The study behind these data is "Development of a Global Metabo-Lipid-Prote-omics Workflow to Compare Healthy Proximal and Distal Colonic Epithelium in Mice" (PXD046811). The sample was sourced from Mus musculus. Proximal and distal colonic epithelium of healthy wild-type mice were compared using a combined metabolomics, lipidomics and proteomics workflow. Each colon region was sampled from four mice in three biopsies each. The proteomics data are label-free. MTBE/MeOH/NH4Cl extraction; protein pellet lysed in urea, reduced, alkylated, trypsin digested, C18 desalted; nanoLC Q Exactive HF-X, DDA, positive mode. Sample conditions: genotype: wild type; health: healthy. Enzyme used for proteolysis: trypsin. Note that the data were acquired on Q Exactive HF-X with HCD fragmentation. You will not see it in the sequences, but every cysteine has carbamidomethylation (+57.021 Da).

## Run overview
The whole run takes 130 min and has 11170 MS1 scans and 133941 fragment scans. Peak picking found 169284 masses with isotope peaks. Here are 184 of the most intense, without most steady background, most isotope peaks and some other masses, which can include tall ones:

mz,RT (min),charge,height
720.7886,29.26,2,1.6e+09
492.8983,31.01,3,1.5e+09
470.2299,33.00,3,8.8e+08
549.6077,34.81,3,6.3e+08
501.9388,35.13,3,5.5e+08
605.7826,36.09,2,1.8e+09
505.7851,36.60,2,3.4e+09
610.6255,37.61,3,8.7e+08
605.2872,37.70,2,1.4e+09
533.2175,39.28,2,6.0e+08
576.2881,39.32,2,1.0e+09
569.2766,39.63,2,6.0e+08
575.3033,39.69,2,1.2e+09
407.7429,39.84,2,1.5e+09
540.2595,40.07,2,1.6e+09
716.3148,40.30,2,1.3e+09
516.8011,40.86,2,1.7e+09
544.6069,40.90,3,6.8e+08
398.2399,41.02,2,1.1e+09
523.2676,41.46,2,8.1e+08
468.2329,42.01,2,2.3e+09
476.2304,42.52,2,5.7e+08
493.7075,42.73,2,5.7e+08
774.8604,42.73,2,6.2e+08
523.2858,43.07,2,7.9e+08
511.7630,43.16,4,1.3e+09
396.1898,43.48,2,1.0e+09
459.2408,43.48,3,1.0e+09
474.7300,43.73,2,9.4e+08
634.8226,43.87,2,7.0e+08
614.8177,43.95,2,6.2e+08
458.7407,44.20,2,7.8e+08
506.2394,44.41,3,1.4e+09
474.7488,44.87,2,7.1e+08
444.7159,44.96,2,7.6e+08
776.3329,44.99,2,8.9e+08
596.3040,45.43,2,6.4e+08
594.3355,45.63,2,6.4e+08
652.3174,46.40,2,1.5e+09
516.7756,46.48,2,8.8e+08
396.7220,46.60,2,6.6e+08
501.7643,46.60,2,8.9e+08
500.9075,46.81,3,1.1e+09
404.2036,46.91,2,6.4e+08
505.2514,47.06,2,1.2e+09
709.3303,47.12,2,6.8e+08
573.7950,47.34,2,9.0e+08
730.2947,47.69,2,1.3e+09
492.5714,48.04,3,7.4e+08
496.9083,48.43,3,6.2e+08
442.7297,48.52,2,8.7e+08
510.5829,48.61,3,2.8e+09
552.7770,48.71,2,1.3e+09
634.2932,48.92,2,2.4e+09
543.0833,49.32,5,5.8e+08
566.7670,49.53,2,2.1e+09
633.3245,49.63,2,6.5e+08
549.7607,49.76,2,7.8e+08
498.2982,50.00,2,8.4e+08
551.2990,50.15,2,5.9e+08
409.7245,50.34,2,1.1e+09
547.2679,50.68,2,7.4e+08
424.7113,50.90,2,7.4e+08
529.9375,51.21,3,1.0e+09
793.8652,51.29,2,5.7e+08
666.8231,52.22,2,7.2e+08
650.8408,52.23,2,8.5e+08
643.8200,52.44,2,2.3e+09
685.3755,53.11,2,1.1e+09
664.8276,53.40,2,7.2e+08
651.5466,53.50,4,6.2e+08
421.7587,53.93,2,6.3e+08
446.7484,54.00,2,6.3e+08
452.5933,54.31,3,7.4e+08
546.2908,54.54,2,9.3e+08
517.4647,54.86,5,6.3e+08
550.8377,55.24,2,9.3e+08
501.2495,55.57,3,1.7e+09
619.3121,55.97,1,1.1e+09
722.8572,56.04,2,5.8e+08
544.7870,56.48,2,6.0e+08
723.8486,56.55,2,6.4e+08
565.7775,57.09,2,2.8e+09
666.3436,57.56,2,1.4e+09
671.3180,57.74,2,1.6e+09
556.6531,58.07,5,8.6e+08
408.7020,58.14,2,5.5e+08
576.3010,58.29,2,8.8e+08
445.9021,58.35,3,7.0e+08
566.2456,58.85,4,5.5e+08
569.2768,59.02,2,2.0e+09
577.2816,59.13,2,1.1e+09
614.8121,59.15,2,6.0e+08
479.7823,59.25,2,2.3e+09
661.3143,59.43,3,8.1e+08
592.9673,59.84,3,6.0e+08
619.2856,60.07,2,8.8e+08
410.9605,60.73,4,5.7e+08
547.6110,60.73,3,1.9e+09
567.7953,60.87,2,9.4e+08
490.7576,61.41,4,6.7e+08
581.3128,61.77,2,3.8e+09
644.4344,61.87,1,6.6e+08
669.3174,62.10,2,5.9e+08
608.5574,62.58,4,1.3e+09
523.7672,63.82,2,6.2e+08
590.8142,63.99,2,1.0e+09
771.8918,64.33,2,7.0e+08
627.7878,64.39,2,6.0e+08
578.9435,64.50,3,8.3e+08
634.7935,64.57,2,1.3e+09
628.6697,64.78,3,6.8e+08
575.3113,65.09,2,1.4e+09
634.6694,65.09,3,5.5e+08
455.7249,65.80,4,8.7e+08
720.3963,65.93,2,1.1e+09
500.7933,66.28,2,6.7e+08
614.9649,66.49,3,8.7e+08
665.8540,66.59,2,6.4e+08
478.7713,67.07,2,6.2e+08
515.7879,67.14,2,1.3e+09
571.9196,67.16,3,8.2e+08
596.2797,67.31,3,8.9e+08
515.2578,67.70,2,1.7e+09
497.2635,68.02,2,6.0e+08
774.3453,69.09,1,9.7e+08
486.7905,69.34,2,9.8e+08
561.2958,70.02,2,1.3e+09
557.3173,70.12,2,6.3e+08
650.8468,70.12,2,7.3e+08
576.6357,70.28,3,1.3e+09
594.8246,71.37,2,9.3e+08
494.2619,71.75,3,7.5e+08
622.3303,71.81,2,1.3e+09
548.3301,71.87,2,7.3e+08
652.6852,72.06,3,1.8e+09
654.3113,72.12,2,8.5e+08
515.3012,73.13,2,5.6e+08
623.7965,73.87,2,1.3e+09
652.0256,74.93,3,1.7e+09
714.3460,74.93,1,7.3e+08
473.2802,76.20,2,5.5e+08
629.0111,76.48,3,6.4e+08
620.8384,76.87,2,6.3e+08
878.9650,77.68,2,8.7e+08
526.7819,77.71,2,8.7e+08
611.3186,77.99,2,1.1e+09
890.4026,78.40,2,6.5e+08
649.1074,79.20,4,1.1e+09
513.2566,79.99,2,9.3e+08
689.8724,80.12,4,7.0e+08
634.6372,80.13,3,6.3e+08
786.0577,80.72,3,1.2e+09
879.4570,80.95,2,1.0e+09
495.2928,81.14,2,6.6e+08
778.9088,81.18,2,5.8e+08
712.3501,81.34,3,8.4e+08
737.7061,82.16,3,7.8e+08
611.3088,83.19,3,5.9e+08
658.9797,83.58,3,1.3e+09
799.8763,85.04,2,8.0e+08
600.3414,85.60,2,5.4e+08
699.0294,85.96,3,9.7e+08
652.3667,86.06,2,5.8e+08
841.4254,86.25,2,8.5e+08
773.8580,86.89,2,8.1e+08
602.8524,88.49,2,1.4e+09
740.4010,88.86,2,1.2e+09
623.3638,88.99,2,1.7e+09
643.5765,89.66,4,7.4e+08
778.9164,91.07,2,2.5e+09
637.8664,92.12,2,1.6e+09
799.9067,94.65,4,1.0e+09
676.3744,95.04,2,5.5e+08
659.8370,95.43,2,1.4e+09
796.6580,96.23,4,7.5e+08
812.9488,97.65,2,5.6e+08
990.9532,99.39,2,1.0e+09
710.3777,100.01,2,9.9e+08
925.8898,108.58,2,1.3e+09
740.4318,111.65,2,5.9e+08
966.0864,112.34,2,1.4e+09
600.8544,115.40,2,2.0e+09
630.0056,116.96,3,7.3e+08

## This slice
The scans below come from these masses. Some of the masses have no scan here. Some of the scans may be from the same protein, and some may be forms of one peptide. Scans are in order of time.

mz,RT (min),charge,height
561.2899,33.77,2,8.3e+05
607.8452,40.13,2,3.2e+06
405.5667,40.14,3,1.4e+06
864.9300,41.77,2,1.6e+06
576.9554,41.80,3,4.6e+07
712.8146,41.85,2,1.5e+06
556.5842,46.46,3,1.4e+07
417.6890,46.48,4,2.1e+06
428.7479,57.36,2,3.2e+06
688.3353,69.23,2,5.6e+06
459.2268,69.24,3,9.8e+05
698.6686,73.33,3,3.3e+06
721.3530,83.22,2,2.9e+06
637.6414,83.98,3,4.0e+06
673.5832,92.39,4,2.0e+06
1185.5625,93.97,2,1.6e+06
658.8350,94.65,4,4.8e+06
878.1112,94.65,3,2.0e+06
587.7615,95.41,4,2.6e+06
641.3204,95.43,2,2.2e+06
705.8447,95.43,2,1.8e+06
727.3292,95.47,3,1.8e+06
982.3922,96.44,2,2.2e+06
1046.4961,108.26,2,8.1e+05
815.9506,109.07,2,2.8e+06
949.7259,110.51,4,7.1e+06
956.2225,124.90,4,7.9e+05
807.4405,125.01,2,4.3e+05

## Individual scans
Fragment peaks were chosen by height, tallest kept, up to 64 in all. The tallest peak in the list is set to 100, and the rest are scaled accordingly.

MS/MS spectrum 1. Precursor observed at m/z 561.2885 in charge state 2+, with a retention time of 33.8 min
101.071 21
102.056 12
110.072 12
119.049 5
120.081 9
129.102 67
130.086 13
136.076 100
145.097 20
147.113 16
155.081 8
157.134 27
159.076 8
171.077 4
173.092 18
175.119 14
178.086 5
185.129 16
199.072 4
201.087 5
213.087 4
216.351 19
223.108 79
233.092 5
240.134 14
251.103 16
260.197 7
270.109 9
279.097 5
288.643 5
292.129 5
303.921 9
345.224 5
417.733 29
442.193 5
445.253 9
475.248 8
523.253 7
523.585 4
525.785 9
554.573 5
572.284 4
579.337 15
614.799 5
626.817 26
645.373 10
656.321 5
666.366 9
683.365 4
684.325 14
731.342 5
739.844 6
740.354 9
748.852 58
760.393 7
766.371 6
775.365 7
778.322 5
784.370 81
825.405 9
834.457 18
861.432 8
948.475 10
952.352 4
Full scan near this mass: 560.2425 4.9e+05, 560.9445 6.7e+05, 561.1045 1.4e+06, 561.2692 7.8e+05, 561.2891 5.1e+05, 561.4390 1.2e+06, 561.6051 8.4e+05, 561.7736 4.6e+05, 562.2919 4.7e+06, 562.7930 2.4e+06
Peak assignments: 175.119 [y1] | 345.224 [y3] | 579.337 [y5] | 666.366 [y6] | 834.457 [y8] | 417.733 [y8^2] | 475.248 [y9^2] | 173.092 [b2] | 155.081 [b2-18] | 270.109 [b3-18] | 145.097 [a2] | 110.072 [H immonium]
Top candidate: ATDPASPHIGR [99%]
Protein: Supervillin (Svil, Q8K4L3)

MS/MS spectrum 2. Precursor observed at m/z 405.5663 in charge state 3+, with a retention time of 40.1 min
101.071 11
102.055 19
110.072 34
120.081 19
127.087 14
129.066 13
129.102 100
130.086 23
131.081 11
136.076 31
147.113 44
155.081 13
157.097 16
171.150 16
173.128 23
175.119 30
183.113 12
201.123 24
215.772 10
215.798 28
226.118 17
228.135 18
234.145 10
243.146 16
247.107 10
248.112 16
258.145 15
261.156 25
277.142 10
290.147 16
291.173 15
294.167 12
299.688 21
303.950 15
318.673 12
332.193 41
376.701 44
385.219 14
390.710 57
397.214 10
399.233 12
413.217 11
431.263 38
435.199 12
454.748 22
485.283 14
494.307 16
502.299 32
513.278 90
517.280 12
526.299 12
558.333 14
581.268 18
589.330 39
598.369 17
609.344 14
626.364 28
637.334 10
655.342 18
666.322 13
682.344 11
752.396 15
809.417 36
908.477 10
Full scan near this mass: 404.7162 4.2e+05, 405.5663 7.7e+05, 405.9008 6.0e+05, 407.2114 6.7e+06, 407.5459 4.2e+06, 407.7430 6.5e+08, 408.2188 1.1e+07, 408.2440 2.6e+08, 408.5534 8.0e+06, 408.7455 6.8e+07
Peak assignments: 147.113 [y1] | 261.156 [y2] | 131.081 [y2^2] | 332.193 [y3] | 431.263 [y4] | 502.299 [y5] | 589.330 [y6] | 385.219 [b3] | 513.278 [b4] | 626.364 [b5] | 129.102 [y1-18] | 130.086 [y1-17] | 243.146 [y2-18] | 127.087 [b2-17^2] | 485.283 [a4] | 598.369 [a5] | 258.145 [int. SAV] | 101.071 [Q immonium]
Top candidate: IRDQLSAVANK [99%]
Protein: COMM domain-containing protein 9 (Commd9, Q8K2Q0)

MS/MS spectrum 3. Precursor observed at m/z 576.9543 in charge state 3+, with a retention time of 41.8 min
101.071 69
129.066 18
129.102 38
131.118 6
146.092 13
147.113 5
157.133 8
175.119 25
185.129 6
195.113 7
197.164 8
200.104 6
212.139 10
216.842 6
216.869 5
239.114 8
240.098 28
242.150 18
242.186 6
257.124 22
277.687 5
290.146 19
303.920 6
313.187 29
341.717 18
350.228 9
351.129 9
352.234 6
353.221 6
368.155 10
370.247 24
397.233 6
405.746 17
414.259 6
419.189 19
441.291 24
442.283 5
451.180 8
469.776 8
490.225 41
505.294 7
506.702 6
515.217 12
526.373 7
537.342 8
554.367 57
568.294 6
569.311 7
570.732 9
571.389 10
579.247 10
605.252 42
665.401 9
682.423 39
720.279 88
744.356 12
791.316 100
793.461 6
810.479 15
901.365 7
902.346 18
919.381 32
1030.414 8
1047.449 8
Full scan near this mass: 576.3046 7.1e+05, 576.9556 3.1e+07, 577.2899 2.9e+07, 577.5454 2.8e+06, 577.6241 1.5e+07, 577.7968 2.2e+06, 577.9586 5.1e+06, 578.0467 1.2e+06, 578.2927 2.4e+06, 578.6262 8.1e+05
Peak assignments: 175.119 [y1] | 290.146 [y2] | 419.189 [y3] | 490.225 [y4] | 605.252 [y5] | 720.279 [y6] | 791.316 [y7] | 919.381 [y8] | 242.186 [b2] | 370.247 [b3] | 554.367 [b5] | 277.687 [b5^2] | 682.423 [b6] | 341.717 [b6^2] | 810.479 [b7] | 405.746 [b7^2] | 469.776 [b8^2] | 505.294 [b9^2] | 901.365 [y8-18] | 902.346 [y8-17] | 1030.414 [y9-17] | 515.217 [y9-18^2] | 579.247 [y10-18^2] | 352.234 [b3-18] | 353.221 [b3-17] | 212.139 [b4-18^2] | 537.342 [b5-17] | 665.401 [b6-17] | 793.461 [b7-17] | 397.233 [b7-17^2] | 526.373 [a5] | 157.133 [int. AL-28] | 185.129 [int. AL] | 200.104 [int. QA] | 242.150 [int. IQ] | 257.124 [int. QQ] | 313.187 [int. IQA] | 101.071 [Q immonium]
Top candidate: KIQALQQQADDAEDR [99%]
Protein: Tropomyosin alpha-4 chain (Tpm4, Q6IRU2)

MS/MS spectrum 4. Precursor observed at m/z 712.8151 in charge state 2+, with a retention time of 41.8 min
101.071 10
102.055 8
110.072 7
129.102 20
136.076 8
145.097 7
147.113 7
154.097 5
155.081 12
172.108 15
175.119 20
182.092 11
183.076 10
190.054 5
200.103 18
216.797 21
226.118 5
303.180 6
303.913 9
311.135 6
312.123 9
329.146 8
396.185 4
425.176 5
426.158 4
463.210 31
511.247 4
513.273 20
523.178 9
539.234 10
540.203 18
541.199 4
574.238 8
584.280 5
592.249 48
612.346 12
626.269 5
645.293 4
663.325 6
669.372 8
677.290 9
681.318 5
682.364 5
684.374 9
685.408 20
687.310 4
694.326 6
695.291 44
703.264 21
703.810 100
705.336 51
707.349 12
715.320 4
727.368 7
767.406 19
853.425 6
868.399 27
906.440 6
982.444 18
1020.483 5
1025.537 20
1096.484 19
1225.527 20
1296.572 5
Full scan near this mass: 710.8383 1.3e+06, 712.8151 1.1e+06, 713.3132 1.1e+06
Peak assignments: 175.119 [y1] | 303.180 [y2] | 463.210 [y3] | 592.249 [y4] | 705.336 [y5] | 868.399 [y6] | 982.444 [y7] | 1096.484 [y8] | 1225.527 [y9] | 1296.572 [y10] | 200.103 [b2] | 329.146 [b3] | 574.238 [y4-18] | 182.092 [b2-18] | 183.076 [b2-17] | 311.135 [b3-18] | 312.123 [b3-17] | 425.176 [b4-18] | 426.158 [b4-17] | 540.203 [b5-17] | 703.264 [b6-17] | 101.071 [a1] | 172.108 [a2] | 703.810 [precursor-18^2] | 102.055 [E immonium] | 136.076 [Y immonium]
Top candidate: QAENNYLECQR [99%]
Protein: SH3 domain-containing protein 19 (Sh3d19, Q91X43)

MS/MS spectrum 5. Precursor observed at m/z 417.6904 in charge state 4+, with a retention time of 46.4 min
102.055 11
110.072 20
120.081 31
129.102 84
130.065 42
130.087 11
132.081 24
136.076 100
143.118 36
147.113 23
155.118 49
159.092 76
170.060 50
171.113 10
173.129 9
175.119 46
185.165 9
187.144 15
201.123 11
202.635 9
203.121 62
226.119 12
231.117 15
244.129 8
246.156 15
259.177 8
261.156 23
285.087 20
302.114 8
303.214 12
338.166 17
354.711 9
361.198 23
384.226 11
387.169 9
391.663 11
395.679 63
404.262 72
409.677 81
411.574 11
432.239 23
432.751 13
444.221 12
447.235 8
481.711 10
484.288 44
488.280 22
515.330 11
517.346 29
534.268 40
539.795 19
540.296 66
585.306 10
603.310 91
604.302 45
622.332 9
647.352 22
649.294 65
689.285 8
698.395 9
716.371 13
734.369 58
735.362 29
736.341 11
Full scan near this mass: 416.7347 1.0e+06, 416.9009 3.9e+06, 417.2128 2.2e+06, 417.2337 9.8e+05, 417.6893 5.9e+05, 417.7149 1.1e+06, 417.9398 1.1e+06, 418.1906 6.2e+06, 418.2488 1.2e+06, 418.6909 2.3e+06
Peak assignments: 175.119 [y1] | 361.198 [y2] | 432.239 [y3] | 391.663 [b7^2] | 102.055 [E immonium] | 110.072 [H immonium] | 136.076 [Y immonium] | 159.092 [W immonium]
Top candidate: AHYGHSEYQYAWR [90%]
Protein: Plakophilin-2 (Pkp2, Q9CQ73)
Another precursor seems to contribute: IRVDYSITKR, charge 3, m/z 417.58; its peaks: 303.214 [y2] | 404.262 [y3] | 484.288 [b4] | 517.346 [y4] | 647.352 [b5]

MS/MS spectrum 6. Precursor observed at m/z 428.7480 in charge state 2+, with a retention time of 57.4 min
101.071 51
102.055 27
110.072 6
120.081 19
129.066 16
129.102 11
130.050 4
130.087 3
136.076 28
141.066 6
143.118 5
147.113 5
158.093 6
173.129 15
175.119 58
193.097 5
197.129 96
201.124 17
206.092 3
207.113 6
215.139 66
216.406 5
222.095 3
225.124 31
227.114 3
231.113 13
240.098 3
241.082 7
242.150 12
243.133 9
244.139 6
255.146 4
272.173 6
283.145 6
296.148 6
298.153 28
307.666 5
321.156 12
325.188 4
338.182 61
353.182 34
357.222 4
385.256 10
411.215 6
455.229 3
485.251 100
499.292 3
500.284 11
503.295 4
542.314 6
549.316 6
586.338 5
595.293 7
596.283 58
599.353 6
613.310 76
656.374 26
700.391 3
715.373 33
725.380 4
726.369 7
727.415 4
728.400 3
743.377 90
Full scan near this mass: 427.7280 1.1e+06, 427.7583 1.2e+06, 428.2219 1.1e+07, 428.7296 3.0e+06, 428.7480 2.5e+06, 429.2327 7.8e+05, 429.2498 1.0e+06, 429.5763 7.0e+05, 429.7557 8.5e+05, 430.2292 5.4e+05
Peak assignments: 175.119 [y1] | 272.173 [y2] | 385.256 [y3] | 500.284 [y4] | 728.400 [y6] | 158.093 [y1-17] | 255.146 [y2-17] | 102.055 [E immonium]
Top candidate: KVEDLPR [85%] / something else [15%]
Protein: WASP homolog-associated protein with actin, membranes and microtubules (Whamm, Q571B6)

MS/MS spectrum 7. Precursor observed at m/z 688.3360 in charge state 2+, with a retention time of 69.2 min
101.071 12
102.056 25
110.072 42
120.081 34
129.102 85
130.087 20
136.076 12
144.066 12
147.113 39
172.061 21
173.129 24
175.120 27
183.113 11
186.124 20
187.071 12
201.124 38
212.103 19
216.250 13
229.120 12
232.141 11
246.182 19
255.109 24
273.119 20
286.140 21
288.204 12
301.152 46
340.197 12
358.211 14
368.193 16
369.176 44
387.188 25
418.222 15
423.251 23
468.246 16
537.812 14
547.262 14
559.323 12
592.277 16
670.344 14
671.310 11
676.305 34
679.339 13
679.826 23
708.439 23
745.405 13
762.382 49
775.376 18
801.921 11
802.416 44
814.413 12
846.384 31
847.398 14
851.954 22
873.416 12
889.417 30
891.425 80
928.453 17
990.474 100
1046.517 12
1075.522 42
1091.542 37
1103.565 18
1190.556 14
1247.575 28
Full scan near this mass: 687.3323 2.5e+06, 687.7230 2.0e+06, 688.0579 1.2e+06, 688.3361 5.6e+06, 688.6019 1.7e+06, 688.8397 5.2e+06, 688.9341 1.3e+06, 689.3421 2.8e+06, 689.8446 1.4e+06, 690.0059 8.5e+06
Peak assignments: 175.120 [y1] | 814.413 [y6] | 928.453 [y7] | 1075.522 [y8] | 1190.556 [y9] | 1247.575 [y10] | 186.124 [b2] | 301.152 [b3] | 273.119 [b5-17^2] | 592.277 [b10-18^2] | 679.339 [precursor-18^2] | 679.826 [precursor-17^2] | 102.056 [E immonium] | 120.081 [F immonium] | 136.076 [Y immonium]
Top candidate: KGN[Deamidated]FNYVEFTR [99%]
Protein: Myosin regulatory light polypeptide 9 (Myl9, Q9CQ19)

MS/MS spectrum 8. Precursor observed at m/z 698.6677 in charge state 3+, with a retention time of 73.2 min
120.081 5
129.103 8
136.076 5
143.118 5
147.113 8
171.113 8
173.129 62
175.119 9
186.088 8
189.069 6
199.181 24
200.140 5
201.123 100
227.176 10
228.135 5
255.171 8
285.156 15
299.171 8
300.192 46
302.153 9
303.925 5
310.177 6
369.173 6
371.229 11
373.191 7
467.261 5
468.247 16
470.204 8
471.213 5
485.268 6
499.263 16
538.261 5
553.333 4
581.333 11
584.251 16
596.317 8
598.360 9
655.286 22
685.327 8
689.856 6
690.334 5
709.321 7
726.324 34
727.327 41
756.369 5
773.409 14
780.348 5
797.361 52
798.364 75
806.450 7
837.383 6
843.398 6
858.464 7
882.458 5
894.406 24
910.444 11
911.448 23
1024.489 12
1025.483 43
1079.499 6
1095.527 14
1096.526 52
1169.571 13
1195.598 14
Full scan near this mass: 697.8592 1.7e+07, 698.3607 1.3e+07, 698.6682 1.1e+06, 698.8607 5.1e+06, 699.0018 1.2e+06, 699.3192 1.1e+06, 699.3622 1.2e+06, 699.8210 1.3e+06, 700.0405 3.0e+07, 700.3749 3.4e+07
Peak assignments: 175.119 [y1] | 538.261 [y4] | 685.327 [y5] | 756.369 [y6] | 843.398 [y7] | 798.364 [y15^2] | 499.263 [b4] | 596.317 [b5] | 806.450 [b7] | 120.081 [F immonium]
Top candidate: RVQDPPLGEDGSSAFFSER [90%]
Protein: Supervillin (Svil, Q8K4L3)
Another precursor seems to contribute: SLVANLAAANCYK, charge 2, m/z 697.86; its peaks: 147.113 [y1] | 201.123 [b2] | 300.192 [b3] | 310.177 [y2] | 371.229 [b4] | 470.204 [y3] | 485.268 [b5] | 584.251 [y4] | 655.286 [y5] | 726.324 [y6] | 797.361 [y7] | 910.444 [y8] | 1024.489 [y9] | 1095.527 [y10]

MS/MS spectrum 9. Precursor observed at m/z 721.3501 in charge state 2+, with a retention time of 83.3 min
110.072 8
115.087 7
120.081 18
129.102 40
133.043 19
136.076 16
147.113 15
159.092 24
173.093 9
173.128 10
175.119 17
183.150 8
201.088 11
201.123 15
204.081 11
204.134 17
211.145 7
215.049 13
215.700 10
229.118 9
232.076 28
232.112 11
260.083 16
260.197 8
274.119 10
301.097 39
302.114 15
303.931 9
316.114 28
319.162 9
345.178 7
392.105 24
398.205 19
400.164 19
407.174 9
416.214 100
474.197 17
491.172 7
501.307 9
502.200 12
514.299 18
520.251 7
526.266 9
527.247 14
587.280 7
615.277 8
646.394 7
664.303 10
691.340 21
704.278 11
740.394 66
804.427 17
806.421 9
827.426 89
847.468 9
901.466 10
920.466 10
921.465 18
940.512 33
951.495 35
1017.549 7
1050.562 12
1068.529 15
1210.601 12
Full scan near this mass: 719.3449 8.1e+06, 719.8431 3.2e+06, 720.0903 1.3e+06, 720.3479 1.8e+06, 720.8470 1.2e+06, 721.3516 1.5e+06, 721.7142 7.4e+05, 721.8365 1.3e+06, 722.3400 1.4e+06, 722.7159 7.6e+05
Peak assignments: 175.119 [y1] | 514.299 [y4] | 740.394 [y6] | 827.426 [y7] | 940.512 [y8] | 201.088 [b2] | 316.114 [b3] | 615.277 [b5] | 173.093 [a2] | 587.280 [a5] | 159.092 [W immonium]
Top candidate: AEDWLSPEPLER [99%]
Protein: Supervillin (Svil, Q8K4L3)

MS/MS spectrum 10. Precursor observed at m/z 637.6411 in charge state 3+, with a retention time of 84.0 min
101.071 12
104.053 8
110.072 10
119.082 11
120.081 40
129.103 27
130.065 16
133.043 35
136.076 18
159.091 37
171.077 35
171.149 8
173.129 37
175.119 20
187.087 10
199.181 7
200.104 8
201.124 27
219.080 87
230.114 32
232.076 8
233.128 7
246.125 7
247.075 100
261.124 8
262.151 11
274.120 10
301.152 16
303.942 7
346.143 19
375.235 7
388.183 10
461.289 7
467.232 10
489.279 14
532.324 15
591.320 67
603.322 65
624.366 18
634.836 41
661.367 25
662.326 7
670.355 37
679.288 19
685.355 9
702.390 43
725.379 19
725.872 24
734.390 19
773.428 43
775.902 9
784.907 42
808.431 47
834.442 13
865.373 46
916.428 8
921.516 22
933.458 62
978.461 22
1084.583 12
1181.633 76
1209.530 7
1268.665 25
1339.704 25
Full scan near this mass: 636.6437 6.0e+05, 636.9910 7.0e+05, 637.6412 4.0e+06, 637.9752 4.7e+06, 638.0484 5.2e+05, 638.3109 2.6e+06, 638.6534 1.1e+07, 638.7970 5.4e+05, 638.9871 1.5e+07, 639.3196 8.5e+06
Peak assignments: 175.119 [y1] | 262.151 [y2] | 375.235 [y3] | 489.279 [y4] | 603.322 [y5] | 702.390 [y6] | 773.428 [y7] | 933.458 [y8] | 467.232 [y8^2] | 679.288 [b5] | 865.373 [b6] | 978.461 [b7] | 1209.530 [b9] | 916.428 [y8-17] | 133.043 [C(cam) immonium] | 136.076 [Y immonium] | 159.091 [W immonium]
Top candidate: KEYEEWICAVNNISR [99%]
Protein: DCC-interacting protein 13-beta (Appl2, Q8K3G9)

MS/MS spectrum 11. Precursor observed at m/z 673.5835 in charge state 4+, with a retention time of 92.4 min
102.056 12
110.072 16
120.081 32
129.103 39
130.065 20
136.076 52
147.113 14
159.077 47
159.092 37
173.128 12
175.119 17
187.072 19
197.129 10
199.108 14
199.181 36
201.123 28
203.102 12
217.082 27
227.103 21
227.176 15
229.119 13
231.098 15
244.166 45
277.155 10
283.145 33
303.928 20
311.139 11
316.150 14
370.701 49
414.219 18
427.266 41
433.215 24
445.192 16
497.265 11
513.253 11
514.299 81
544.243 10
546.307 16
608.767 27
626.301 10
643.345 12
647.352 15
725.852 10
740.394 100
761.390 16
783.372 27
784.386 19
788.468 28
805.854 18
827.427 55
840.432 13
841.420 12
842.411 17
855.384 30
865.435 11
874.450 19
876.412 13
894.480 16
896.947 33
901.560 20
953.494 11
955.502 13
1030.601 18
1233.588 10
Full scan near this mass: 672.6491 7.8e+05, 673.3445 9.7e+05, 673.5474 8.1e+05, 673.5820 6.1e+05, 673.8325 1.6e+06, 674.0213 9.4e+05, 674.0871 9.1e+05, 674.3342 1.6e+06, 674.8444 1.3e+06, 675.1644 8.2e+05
Against scan 9, this peptide measures about 1249.62 Da heavier. Shared peaks include scan 9's y1, y4, y6 and y7.
Peak assignments: 175.119 [y1] | 514.299 [y4] | 643.345 [y5] | 740.394 [y6] | 370.701 [y6^2] | 827.427 [y7] | 414.219 [y7^2] | 187.072 [b2] | 725.852 [b13^2] | 783.372 [b14^2] | 876.412 [b15^2] | 1233.588 [b11-17] | 159.077 [a2] | 544.243 [int. EDWL] | 102.056 [E immonium] | 110.072 [H immonium] | 159.092 [W immonium]
Top candidate: DAPVLHICESKAEDWLSPEPLER [90%]
Protein: Supervillin (Svil, Q8K4L3)

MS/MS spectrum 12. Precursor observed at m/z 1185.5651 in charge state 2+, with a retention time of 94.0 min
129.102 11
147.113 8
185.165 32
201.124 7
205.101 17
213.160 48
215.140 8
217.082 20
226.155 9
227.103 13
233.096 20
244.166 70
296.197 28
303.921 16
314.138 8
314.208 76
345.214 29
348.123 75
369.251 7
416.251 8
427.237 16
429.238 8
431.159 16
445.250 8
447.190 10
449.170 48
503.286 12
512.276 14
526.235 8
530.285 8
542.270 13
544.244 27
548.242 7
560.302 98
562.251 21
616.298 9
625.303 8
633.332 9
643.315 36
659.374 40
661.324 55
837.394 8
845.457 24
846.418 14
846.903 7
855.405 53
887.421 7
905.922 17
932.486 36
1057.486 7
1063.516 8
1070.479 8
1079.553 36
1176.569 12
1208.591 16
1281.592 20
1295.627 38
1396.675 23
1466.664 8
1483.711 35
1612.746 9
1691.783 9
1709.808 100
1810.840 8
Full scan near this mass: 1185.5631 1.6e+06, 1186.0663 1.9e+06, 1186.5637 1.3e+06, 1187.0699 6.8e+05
Peak assignments: 147.113 [y1] | 244.166 [y2] | 345.214 [y3] | 416.251 [y4] | 503.286 [y5] | 560.302 [y6] | 659.374 [y7] | 845.457 [y8] | 932.486 [y9] | 1079.553 [y10] | 1208.591 [y11] | 1295.627 [y12] | 1396.675 [y13] | 1483.711 [y14] | 1612.746 [y15] | 1709.808 [y16] | 855.405 [y16^2] | 905.922 [y17^2] | 213.160 [b2] | 314.208 [b3] | 445.250 [b4] | 661.324 [b6] | 887.421 [b8] | 1810.840 [b16] | 129.102 [y1-18] | 226.155 [y2-18] | 1691.783 [y16-18] | 1070.479 [y20-18^2] | 296.197 [b3-18] | 427.237 [b4-18] | 542.270 [b5-18] | 643.315 [b6-18] | 1057.486 [b10-18] | 185.165 [a2] | 633.332 [a6] | 1176.569 [precursor-18^2] | 201.124 [int. VT] | 205.101 [int. TM-28] | 217.082 [int. DT] | 227.103 [int. PE] | 233.096 [int. TM] | 314.138 [int. DTP] | 348.123 [int. TMD] | 447.190 [int. VTMD] | 449.170 [int. TMDT]
Top candidate: LVTMDTPESTSEFSWVGSATPK [99%]
Protein: Supervillin (Svil, Q8K4L3)

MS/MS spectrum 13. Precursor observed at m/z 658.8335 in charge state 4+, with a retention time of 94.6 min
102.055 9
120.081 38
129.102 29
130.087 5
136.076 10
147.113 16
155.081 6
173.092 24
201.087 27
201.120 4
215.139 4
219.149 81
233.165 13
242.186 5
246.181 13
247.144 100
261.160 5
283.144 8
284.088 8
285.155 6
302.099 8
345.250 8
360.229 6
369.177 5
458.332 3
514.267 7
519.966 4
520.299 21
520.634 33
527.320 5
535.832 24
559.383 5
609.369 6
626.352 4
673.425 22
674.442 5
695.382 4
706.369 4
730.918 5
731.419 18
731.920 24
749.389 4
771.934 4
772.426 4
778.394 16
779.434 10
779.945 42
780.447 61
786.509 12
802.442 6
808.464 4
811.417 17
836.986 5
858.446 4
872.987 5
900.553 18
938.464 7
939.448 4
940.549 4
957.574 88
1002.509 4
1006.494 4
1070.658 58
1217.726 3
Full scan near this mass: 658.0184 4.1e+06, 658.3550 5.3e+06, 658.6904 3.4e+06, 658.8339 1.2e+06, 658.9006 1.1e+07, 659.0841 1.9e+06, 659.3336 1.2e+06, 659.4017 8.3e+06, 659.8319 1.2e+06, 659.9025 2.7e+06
Peak assignments: 147.113 [y1] | 802.442 [y7] | 772.426 [y13^2] | 858.446 [y15^2] | 938.464 [y16^2] | 1002.509 [y17^2] | 706.369 [y18^3] | 749.389 [y19^3] | 778.394 [y20^3] | 811.417 [y21^3] | 201.087 [b2] | 129.102 [y1-18] | 130.087 [y1-17] | 242.186 [y2-18] | 369.177 [b4-18] | 173.092 [a2] | 102.055 [E immonium]
Top candidate: AEVSELKCGDLEEELKNVTNNLK [90%]
Protein: Tropomyosin alpha-4 chain (Tpm4, Q6IRU2)
Another precursor seems to contribute: VFIGNLNTLVVK, charge 2, m/z 658.90; its peaks: 246.181 [y2] | 247.144 [b2] | 345.250 [y3] | 360.229 [b3] | 458.332 [y4] | 559.383 [y5] | 673.425 [y6] | 786.509 [y7] | 900.553 [y8] | 957.574 [y9] | 1070.658 [y10] | 1217.726 [y11]

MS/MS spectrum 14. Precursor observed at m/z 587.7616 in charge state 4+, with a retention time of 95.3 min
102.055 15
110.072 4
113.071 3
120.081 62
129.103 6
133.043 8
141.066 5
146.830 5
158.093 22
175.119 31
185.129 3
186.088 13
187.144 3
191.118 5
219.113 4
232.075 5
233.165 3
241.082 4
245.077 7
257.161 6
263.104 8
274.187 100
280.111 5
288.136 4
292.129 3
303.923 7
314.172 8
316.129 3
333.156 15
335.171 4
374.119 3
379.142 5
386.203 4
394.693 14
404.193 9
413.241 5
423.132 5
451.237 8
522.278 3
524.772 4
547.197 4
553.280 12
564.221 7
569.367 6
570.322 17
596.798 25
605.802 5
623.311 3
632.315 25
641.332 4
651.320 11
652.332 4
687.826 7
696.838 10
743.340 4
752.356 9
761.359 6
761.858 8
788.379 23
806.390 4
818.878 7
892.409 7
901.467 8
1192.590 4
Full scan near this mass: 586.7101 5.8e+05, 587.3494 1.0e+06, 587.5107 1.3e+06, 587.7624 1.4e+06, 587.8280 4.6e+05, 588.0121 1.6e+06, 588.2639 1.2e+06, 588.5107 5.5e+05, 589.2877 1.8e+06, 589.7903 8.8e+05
Peak assignments: no ion series assigned
Top candidate: no peptide assigned

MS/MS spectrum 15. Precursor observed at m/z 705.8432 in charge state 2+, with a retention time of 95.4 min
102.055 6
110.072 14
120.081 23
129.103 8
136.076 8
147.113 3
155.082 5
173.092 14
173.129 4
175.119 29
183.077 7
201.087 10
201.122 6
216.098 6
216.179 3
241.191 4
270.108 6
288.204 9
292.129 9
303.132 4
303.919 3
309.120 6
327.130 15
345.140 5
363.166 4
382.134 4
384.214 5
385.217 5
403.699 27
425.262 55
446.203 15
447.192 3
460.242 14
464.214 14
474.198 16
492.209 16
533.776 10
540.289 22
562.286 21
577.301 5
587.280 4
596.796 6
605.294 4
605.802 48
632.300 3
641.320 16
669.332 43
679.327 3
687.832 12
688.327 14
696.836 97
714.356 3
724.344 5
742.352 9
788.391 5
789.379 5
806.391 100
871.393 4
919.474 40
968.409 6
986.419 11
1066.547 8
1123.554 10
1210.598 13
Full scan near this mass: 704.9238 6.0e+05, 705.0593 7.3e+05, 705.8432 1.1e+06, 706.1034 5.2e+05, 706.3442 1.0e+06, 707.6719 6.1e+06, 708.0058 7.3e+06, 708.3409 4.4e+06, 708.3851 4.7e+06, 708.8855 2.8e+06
Peak assignments: 175.119 [y1] | 288.204 [y2] | 425.262 [y3] | 540.289 [y4] | 669.332 [y5] | 806.391 [y6] | 403.699 [y6^2] | 919.474 [y7] | 460.242 [y7^2] | 1066.547 [y8] | 533.776 [y8^2] | 562.286 [y9^2] | 1210.598 [y10] | 605.802 [y10^2] | 641.320 [y11^2] | 201.087 [b2] | 345.140 [b4] | 492.209 [b5] | 605.294 [b6] | 742.352 [b7] | 871.393 [b8] | 986.419 [b9] | 596.796 [y10-18^2] | 183.077 [b2-18] | 270.108 [b3-18] | 327.130 [b4-18] | 474.198 [b5-18] | 587.280 [b6-18] | 724.344 [b7-18] | 968.409 [b9-18] | 102.055 [a1] | 173.092 [a2] | 464.214 [a5] | 577.301 [a6] | 714.356 [a7] | 696.836 [precursor-18^2] | 216.098 [int. ASG] | 292.129 [int. SGF] | 363.166 [int. ASGF] | 382.134 [int. HED] | 110.072 [H immonium] | 120.081 [F immonium]
Top candidate: EASGFIHEDHLR [99%]
Protein: Myosin regulatory light polypeptide 9 (Myl9, Q9CQ19)

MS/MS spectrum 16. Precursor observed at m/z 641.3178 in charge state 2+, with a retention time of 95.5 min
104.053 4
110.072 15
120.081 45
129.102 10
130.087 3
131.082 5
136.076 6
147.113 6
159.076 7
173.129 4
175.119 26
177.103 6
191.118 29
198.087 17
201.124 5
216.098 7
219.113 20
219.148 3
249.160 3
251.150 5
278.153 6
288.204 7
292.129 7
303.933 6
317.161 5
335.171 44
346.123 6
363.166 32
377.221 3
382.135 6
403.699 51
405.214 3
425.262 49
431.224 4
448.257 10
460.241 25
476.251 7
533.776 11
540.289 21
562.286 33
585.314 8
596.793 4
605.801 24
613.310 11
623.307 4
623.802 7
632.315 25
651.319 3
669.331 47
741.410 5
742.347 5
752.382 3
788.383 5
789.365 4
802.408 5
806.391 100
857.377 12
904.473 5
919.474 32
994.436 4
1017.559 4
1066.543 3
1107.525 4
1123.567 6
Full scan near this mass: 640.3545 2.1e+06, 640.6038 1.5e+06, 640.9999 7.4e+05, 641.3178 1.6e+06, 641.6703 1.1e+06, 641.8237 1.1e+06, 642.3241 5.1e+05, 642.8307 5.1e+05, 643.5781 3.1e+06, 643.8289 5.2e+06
Compared with scan 15, the neutral mass is about 129.05 Da lighter. The two peak together, so the shorter may have broken off the longer in the ion source. Shared peaks include scan 15's y6, y6^2, y7, y7^2, y8, y8^2, y9^2 and y10^2. Shifted by that mass: scan 15's b5 to 363.166 (b4 here), b6 to 476.251 (b5 here), b7 to 613.310 (b6 here), b8 to 742.347 (b7 here), b9 to 857.377 (b8 here).
Peak assignments: 175.119 [y1] | 288.204 [y2] | 425.262 [y3] | 540.289 [y4] | 669.331 [y5] | 335.171 [y5^2] | 806.391 [y6] | 403.699 [y6^2] | 919.474 [y7] | 460.241 [y7^2] | 1066.543 [y8] | 533.776 [y8^2] | 1123.567 [y9] | 562.286 [y9^2] | 605.801 [y10^2] | 159.076 [b2] | 216.098 [b3] | 363.166 [b4] | 476.251 [b5] | 613.310 [b6] | 742.347 [b7] | 857.377 [b8] | 994.436 [b9] | 1107.525 [b10] | 651.319 [y5-18] | 788.383 [y6-18] | 789.365 [y6-17] | 596.793 [y10-18^2] | 198.087 [b3-18] | 131.082 [a2] | 448.257 [a5] | 585.314 [a6] | 632.315 [precursor-18^2] | 251.150 [int. IH] | 292.129 [int. SGF] | 382.135 [int. HED] | 405.214 [int. SGFI] | 110.072 [H immonium] | 120.081 [F immonium]
Top candidate: ASGFIHEDHLR [99%]
Protein: Myosin regulatory light polypeptide 9 (Myl9, Q9CQ19)

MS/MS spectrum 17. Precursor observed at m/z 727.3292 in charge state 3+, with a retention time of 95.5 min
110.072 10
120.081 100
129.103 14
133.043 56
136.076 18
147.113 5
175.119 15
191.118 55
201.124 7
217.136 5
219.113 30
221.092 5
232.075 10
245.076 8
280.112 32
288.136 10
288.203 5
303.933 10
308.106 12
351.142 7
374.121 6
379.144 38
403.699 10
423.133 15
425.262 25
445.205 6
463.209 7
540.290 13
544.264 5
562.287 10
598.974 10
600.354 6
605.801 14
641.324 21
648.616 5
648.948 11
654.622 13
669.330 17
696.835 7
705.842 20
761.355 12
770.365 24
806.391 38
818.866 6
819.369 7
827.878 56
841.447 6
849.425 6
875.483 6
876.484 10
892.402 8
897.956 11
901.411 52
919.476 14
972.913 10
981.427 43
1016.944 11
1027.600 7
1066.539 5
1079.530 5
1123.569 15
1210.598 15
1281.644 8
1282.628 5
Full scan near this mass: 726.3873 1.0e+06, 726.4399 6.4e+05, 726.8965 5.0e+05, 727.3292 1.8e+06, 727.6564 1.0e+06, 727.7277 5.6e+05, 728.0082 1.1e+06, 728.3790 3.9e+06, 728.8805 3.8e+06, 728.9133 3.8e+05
Compared with scan 15, the neutral mass is about 769.29 Da heavier. Recurring here: scan 15's y6, y6^2, y7, y8, y9^2, y10, y10^2 and y11^2.
Peak assignments: 175.119 [y1] | 288.203 [y2] | 425.262 [y3] | 540.290 [y4] | 669.330 [y5] | 806.391 [y6] | 403.699 [y6^2] | 919.476 [y7] | 1066.539 [y8] | 1123.569 [y9] | 562.287 [y9^2] | 1210.598 [y10] | 605.801 [y10^2] | 1281.644 [y11] | 641.324 [y11^2] | 705.842 [y12^2] | 770.365 [y13^2] | 827.878 [y14^2] | 901.411 [y15^2] | 981.427 [y16^2] | 654.622 [y16^3] | 1016.944 [y17^2] | 219.113 [b2] | 379.144 [b3] | 696.835 [y12-18^2] | 761.355 [y13-18^2] | 818.866 [y14-18^2] | 819.369 [y14-17^2] | 892.402 [y15-18^2] | 972.913 [y16-17^2] | 191.118 [a2] | 232.075 [int. AC] | 245.076 [int. DE] | 280.112 [int. CF-28] | 308.106 [int. CF] | 374.121 [int. DEE] | 423.133 [int. CFD] | 110.072 [H immonium] | 120.081 [F immonium] | 133.043 [C(cam) immonium]
Top candidate: FACFDEEASGFIHEDHLR [90%]
Protein: Myosin regulatory light polypeptide 9 (Myl9, Q9CQ19)

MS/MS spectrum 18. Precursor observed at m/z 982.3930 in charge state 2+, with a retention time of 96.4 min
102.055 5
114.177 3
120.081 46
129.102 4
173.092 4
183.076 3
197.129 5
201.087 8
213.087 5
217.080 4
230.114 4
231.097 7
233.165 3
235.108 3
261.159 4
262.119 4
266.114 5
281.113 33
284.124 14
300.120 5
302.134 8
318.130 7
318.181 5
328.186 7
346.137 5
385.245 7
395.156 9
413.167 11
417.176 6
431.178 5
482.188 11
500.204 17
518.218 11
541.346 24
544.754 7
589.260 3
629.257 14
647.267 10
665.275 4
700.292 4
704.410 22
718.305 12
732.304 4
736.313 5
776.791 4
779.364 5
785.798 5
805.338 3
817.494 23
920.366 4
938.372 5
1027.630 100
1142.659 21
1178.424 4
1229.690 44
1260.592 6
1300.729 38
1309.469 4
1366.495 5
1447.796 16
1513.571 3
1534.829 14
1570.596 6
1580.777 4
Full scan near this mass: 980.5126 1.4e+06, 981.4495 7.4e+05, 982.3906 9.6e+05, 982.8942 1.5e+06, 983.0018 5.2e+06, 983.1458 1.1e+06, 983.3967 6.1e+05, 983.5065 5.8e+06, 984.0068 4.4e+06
Peak assignments: 281.113 [y2] | 732.304 [b6] | 1178.424 [b10] | 1309.469 [b11] | 1366.495 [b12] | 1513.571 [b13] | 1570.596 [b14] | 785.798 [b14^2] | 776.791 [b14-18^2] | 102.055 [E immonium] | 120.081 [F immonium]
Top candidate: KEESEESEDDMGFGLFD [90%]
Protein: Large ribosomal subunit protein P1 (Rplp1, P47955)

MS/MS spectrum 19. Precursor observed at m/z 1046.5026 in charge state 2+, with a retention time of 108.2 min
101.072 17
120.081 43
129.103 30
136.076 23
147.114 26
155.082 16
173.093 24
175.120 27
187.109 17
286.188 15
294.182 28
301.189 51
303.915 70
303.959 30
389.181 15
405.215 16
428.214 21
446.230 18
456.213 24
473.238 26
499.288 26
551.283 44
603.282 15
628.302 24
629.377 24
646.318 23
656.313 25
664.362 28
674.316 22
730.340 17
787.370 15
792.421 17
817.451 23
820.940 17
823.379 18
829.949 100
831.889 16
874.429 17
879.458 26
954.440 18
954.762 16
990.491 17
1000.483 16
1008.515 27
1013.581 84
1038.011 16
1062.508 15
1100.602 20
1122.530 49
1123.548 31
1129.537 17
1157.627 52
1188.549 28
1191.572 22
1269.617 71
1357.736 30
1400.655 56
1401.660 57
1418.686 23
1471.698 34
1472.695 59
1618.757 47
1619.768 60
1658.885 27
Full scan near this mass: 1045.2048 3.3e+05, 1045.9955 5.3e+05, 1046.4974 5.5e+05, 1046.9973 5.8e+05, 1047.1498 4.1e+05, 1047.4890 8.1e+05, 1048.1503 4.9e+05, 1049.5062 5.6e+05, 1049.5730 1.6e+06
Peak assignments: 147.114 [y1] | 294.182 [y2] | 551.283 [y4] | 664.362 [y5] | 792.421 [y6] | 879.458 [y7] | 1122.530 [y9] | 1269.617 [y10] | 1400.655 [y11] | 1471.698 [y12] | 1618.757 [y13] | 173.093 [b2] | 473.238 [b5] | 129.103 [y1-18] | 405.215 [y3-18] | 990.491 [y8-17] | 155.082 [b2-18] | 456.213 [b5-17] | 603.282 [b6-17] | 674.316 [b7-17] | 101.072 [Q immonium] | 120.081 [F immonium] | 1401.660 [y11 isotope] | 1472.695 [y12 isotope] | 1619.768 [y13 isotope]
Top candidate: ATSNVFAMFDQSQIQEFK at M+1 [90%]
Protein: Myosin regulatory light polypeptide 9 (Myl9, Q9CQ19) (or a close relative)

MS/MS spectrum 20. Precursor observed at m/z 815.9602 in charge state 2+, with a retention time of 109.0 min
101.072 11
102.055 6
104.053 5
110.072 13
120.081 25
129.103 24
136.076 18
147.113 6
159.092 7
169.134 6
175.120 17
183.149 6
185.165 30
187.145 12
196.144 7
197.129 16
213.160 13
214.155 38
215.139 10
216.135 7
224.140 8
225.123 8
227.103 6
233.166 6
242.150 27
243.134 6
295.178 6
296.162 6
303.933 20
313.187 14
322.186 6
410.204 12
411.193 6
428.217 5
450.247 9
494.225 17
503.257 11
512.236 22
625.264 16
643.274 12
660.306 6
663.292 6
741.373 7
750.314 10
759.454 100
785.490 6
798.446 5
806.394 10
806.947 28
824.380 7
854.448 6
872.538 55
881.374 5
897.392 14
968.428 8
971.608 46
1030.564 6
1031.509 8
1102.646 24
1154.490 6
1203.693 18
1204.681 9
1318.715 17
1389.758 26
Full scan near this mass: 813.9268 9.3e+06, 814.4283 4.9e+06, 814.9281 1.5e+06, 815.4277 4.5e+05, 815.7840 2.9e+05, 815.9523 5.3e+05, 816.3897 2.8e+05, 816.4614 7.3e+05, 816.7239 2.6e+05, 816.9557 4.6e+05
Peak assignments: 175.120 [y1] | 322.186 [y2] | 450.247 [y3] | 759.454 [y6] | 872.538 [y7] | 971.608 [y8] | 1102.646 [y9] | 1203.693 [y10] | 1318.715 [y11] | 1389.758 [y12] | 242.150 [b2] | 313.187 [b3] | 428.217 [b4] | 660.306 [b6] | 224.140 [b2-18] | 225.123 [b2-17] | 295.178 [b3-18] | 296.162 [b3-17] | 410.204 [b4-18] | 411.193 [b4-17] | 512.236 [b5-17] | 643.274 [b6-17] | 854.448 [b8-18] | 101.072 [a1] | 214.155 [a2] | 806.947 [precursor-18^2] | 169.134 [int. PV-28] | 185.165 [int. VL-28] | 197.129 [int. PV] | 213.160 [int. VL] | 104.053 [M immonium] | 120.081 [F immonium]
Top candidate: QLADTMVLPVIQFR [90%]
Protein: DCC-interacting protein 13-beta (Appl2, Q8K3G9)

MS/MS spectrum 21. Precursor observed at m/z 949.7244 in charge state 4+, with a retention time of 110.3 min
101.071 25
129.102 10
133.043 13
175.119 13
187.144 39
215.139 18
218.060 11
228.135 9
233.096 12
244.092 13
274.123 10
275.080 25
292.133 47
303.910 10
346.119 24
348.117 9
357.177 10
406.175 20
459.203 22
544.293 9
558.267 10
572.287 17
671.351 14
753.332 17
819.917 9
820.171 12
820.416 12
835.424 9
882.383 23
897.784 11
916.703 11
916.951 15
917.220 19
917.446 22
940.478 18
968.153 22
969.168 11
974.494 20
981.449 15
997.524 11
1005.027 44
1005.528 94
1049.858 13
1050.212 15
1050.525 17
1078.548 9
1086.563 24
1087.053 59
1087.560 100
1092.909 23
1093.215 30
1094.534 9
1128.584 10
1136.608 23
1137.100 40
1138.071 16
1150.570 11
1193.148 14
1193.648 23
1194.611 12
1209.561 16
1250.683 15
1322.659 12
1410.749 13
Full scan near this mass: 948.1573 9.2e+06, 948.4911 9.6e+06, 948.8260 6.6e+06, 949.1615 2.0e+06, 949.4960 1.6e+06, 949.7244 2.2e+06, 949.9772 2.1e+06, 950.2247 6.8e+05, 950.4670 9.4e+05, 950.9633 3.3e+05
Peak assignments: 292.133 [y2] | 406.175 [y3] | 215.139 [b2] | 558.267 [b5] | 1128.584 [b10] | 897.784 [b24^3] | 940.478 [b25^3] | 1049.858 [b28^3] | 274.123 [y2-18] | 187.144 [a2] | 101.071 [Q immonium] | 133.043 [C(cam) immonium]
Top candidate: TIDDLEEKLAQAKEENVGLHQTLDQTLNELNCI at M+1 [45%] / TIDDLEEKLAQAKEEN[Deamidated]VGLHQTLDQTLNELNCI [20%] / TIDDLEEKLAQAKEENVGLHQTLDQTLN[Deamidated]ELNCI [15%] / something else [20%]
Protein: Tropomyosin alpha-4 chain (Tpm4, Q6IRU2), if the peptide is right

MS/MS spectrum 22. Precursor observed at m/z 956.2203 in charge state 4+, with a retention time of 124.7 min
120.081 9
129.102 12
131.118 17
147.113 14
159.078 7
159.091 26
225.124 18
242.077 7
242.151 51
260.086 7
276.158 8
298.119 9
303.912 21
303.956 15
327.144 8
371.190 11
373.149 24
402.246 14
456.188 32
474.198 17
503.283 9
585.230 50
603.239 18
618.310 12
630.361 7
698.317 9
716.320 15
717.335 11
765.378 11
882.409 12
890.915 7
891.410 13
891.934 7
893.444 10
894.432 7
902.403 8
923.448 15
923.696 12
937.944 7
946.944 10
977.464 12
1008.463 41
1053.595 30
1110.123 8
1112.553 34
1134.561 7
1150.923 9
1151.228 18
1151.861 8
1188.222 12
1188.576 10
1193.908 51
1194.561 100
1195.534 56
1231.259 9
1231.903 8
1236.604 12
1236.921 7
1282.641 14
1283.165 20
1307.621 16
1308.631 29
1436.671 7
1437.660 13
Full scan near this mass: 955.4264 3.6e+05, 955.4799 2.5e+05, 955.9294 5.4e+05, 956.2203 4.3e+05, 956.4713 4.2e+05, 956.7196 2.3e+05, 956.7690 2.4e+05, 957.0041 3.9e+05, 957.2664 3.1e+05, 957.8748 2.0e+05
Peak assignments: 402.246 [y4] | 630.361 [y6] | 977.464 [y9] | 1282.641 [y24^2] | 1112.553 [y31^3] | 1193.908 [y33^3] | 1236.604 [y34^3] | 242.151 [b2] | 371.190 [b3] | 225.124 [b2-17] | 765.378 [b7-18] | 1134.561 [b21-18^2]
Top candidate: IQEDPSLCGEKPSISAVTMELSKETLDTMLDGLGR at M+1 [60%] / something else [40%]
Protein: COMM domain-containing protein 9 (Commd9, Q8K2Q0), if the peptide is right

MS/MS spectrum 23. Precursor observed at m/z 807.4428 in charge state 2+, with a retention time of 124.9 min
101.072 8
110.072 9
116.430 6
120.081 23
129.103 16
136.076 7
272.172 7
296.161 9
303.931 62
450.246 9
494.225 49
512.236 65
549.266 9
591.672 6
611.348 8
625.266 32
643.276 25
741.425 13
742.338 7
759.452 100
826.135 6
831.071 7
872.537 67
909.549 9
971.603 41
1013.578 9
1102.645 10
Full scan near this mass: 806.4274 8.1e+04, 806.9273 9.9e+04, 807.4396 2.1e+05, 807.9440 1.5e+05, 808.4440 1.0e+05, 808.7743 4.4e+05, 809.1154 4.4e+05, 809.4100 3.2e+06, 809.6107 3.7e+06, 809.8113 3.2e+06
Against scan 20, the neutral mass is about 17.03 Da lighter. Shared peaks include scan 20's y3, y6, y7, y8 and y9. Moved by the same mass: scan 20's b6 to 643.276.
Peak assignments: 450.246 [y3] | 759.452 [y6] | 872.537 [y7] | 971.603 [y8] | 1102.645 [y9] | 296.161 [b3] | 512.236 [b5] | 643.276 [b6] | 742.338 [b7] | 494.225 [b5-18] | 625.266 [b6-18] | 101.072 [Q immonium] | 120.081 [F immonium]
Top candidate: [Gln->pyro-Glu]-QLADTMVLPVIQFR [90%]
Protein: DCC-interacting protein 13-beta (Appl2, Q8K3G9)

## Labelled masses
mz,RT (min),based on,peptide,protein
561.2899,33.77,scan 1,ATDPASPHIGR,Svil
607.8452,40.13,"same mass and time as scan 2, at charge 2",IRDQLSAVANK,Commd9
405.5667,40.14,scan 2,IRDQLSAVANK,Commd9
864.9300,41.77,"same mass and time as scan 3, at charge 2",KIQALQQQADDAEDR,Tpm4
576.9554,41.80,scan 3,KIQALQQQADDAEDR,Tpm4
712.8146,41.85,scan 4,QAENNYLECQR,Sh3d19
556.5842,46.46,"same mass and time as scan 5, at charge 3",AHYGHSEYQYAWR,Pkp2
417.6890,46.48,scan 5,AHYGHSEYQYAWR,Pkp2
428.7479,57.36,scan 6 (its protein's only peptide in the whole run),KVEDLPR,Whamm (rests on one peptide)
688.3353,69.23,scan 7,KGN[Deamidated]FNYVEFTR,Myl9
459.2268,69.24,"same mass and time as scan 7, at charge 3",KGN[Deamidated]FNYVEFTR,Myl9
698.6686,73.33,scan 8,RVQDPPLGEDGSSAFFSER,Svil
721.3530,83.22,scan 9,AEDWLSPEPLER,Svil
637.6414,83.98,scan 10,KEYEEWICAVNNISR,Appl2
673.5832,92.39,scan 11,DAPVLHICESKAEDWLSPEPLER,Svil
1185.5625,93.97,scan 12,LVTMDTPESTSEFSWVGSATPK,Svil
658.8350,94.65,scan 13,AEVSELKCGDLEEELKNVTNNLK,Tpm4
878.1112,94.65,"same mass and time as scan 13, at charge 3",AEVSELKCGDLEEELKNVTNNLK,Tpm4
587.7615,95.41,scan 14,unlabelled,-
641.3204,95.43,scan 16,ASGFIHEDHLR,Myl9
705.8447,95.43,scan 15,EASGFIHEDHLR,Myl9
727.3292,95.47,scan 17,FACFDEEASGFIHEDHLR,Myl9
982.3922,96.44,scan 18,KEESEESEDDMGFGLFD,Rplp1
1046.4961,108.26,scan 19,ATSNVFAMFDQSQIQEFK at M+1,Myl9 (or a close relative)
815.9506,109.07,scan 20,QLADTMVLPVIQFR,Appl2
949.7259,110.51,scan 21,TIDDLEEKLAQAKEENVGLHQTLDQTLNELNCI at M+1 (only a guess),"Tpm4, if the peptide is right"
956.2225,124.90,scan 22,IQEDPSLCGEKPSISAVTMELSKETLDTMLDGLGR at M+1 (uncertain),"Commd9, if the peptide is right"
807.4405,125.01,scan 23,[Gln->pyro-Glu]-QLADTMVLPVIQFR,Appl2

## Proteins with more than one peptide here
- Scans 1, 8, 9, 11 and 12: 5 peptides of Supervillin (Svil, Q8K4L3). These scans cover residues 45-55, 199-217, 359-380 and 396-418 of its 2170 residues.
- Scans 3 and 13: 2 peptides of Tropomyosin alpha-4 chain (Tpm4, Q6IRU2). These scans cover residues 13-27 and 147-169 of its 248 residues. Scan 21 may belong here too.
- Scans 7, 15, 16, 17 and 19: 5 peptides of Myosin regulatory light polypeptide 9 (Myl9, Q9CQ19). These scans cover residues 18-35, 107-124 and 151-161 of its 172 residues. 1 of the peptides could also come from a close relative.
- Scans 10, 20 and 23: 2 peptides of DCC-interacting protein 13-beta (Appl2, Q8K3G9). These scans cover residues 106-119 and 361-375 of its 662 residues.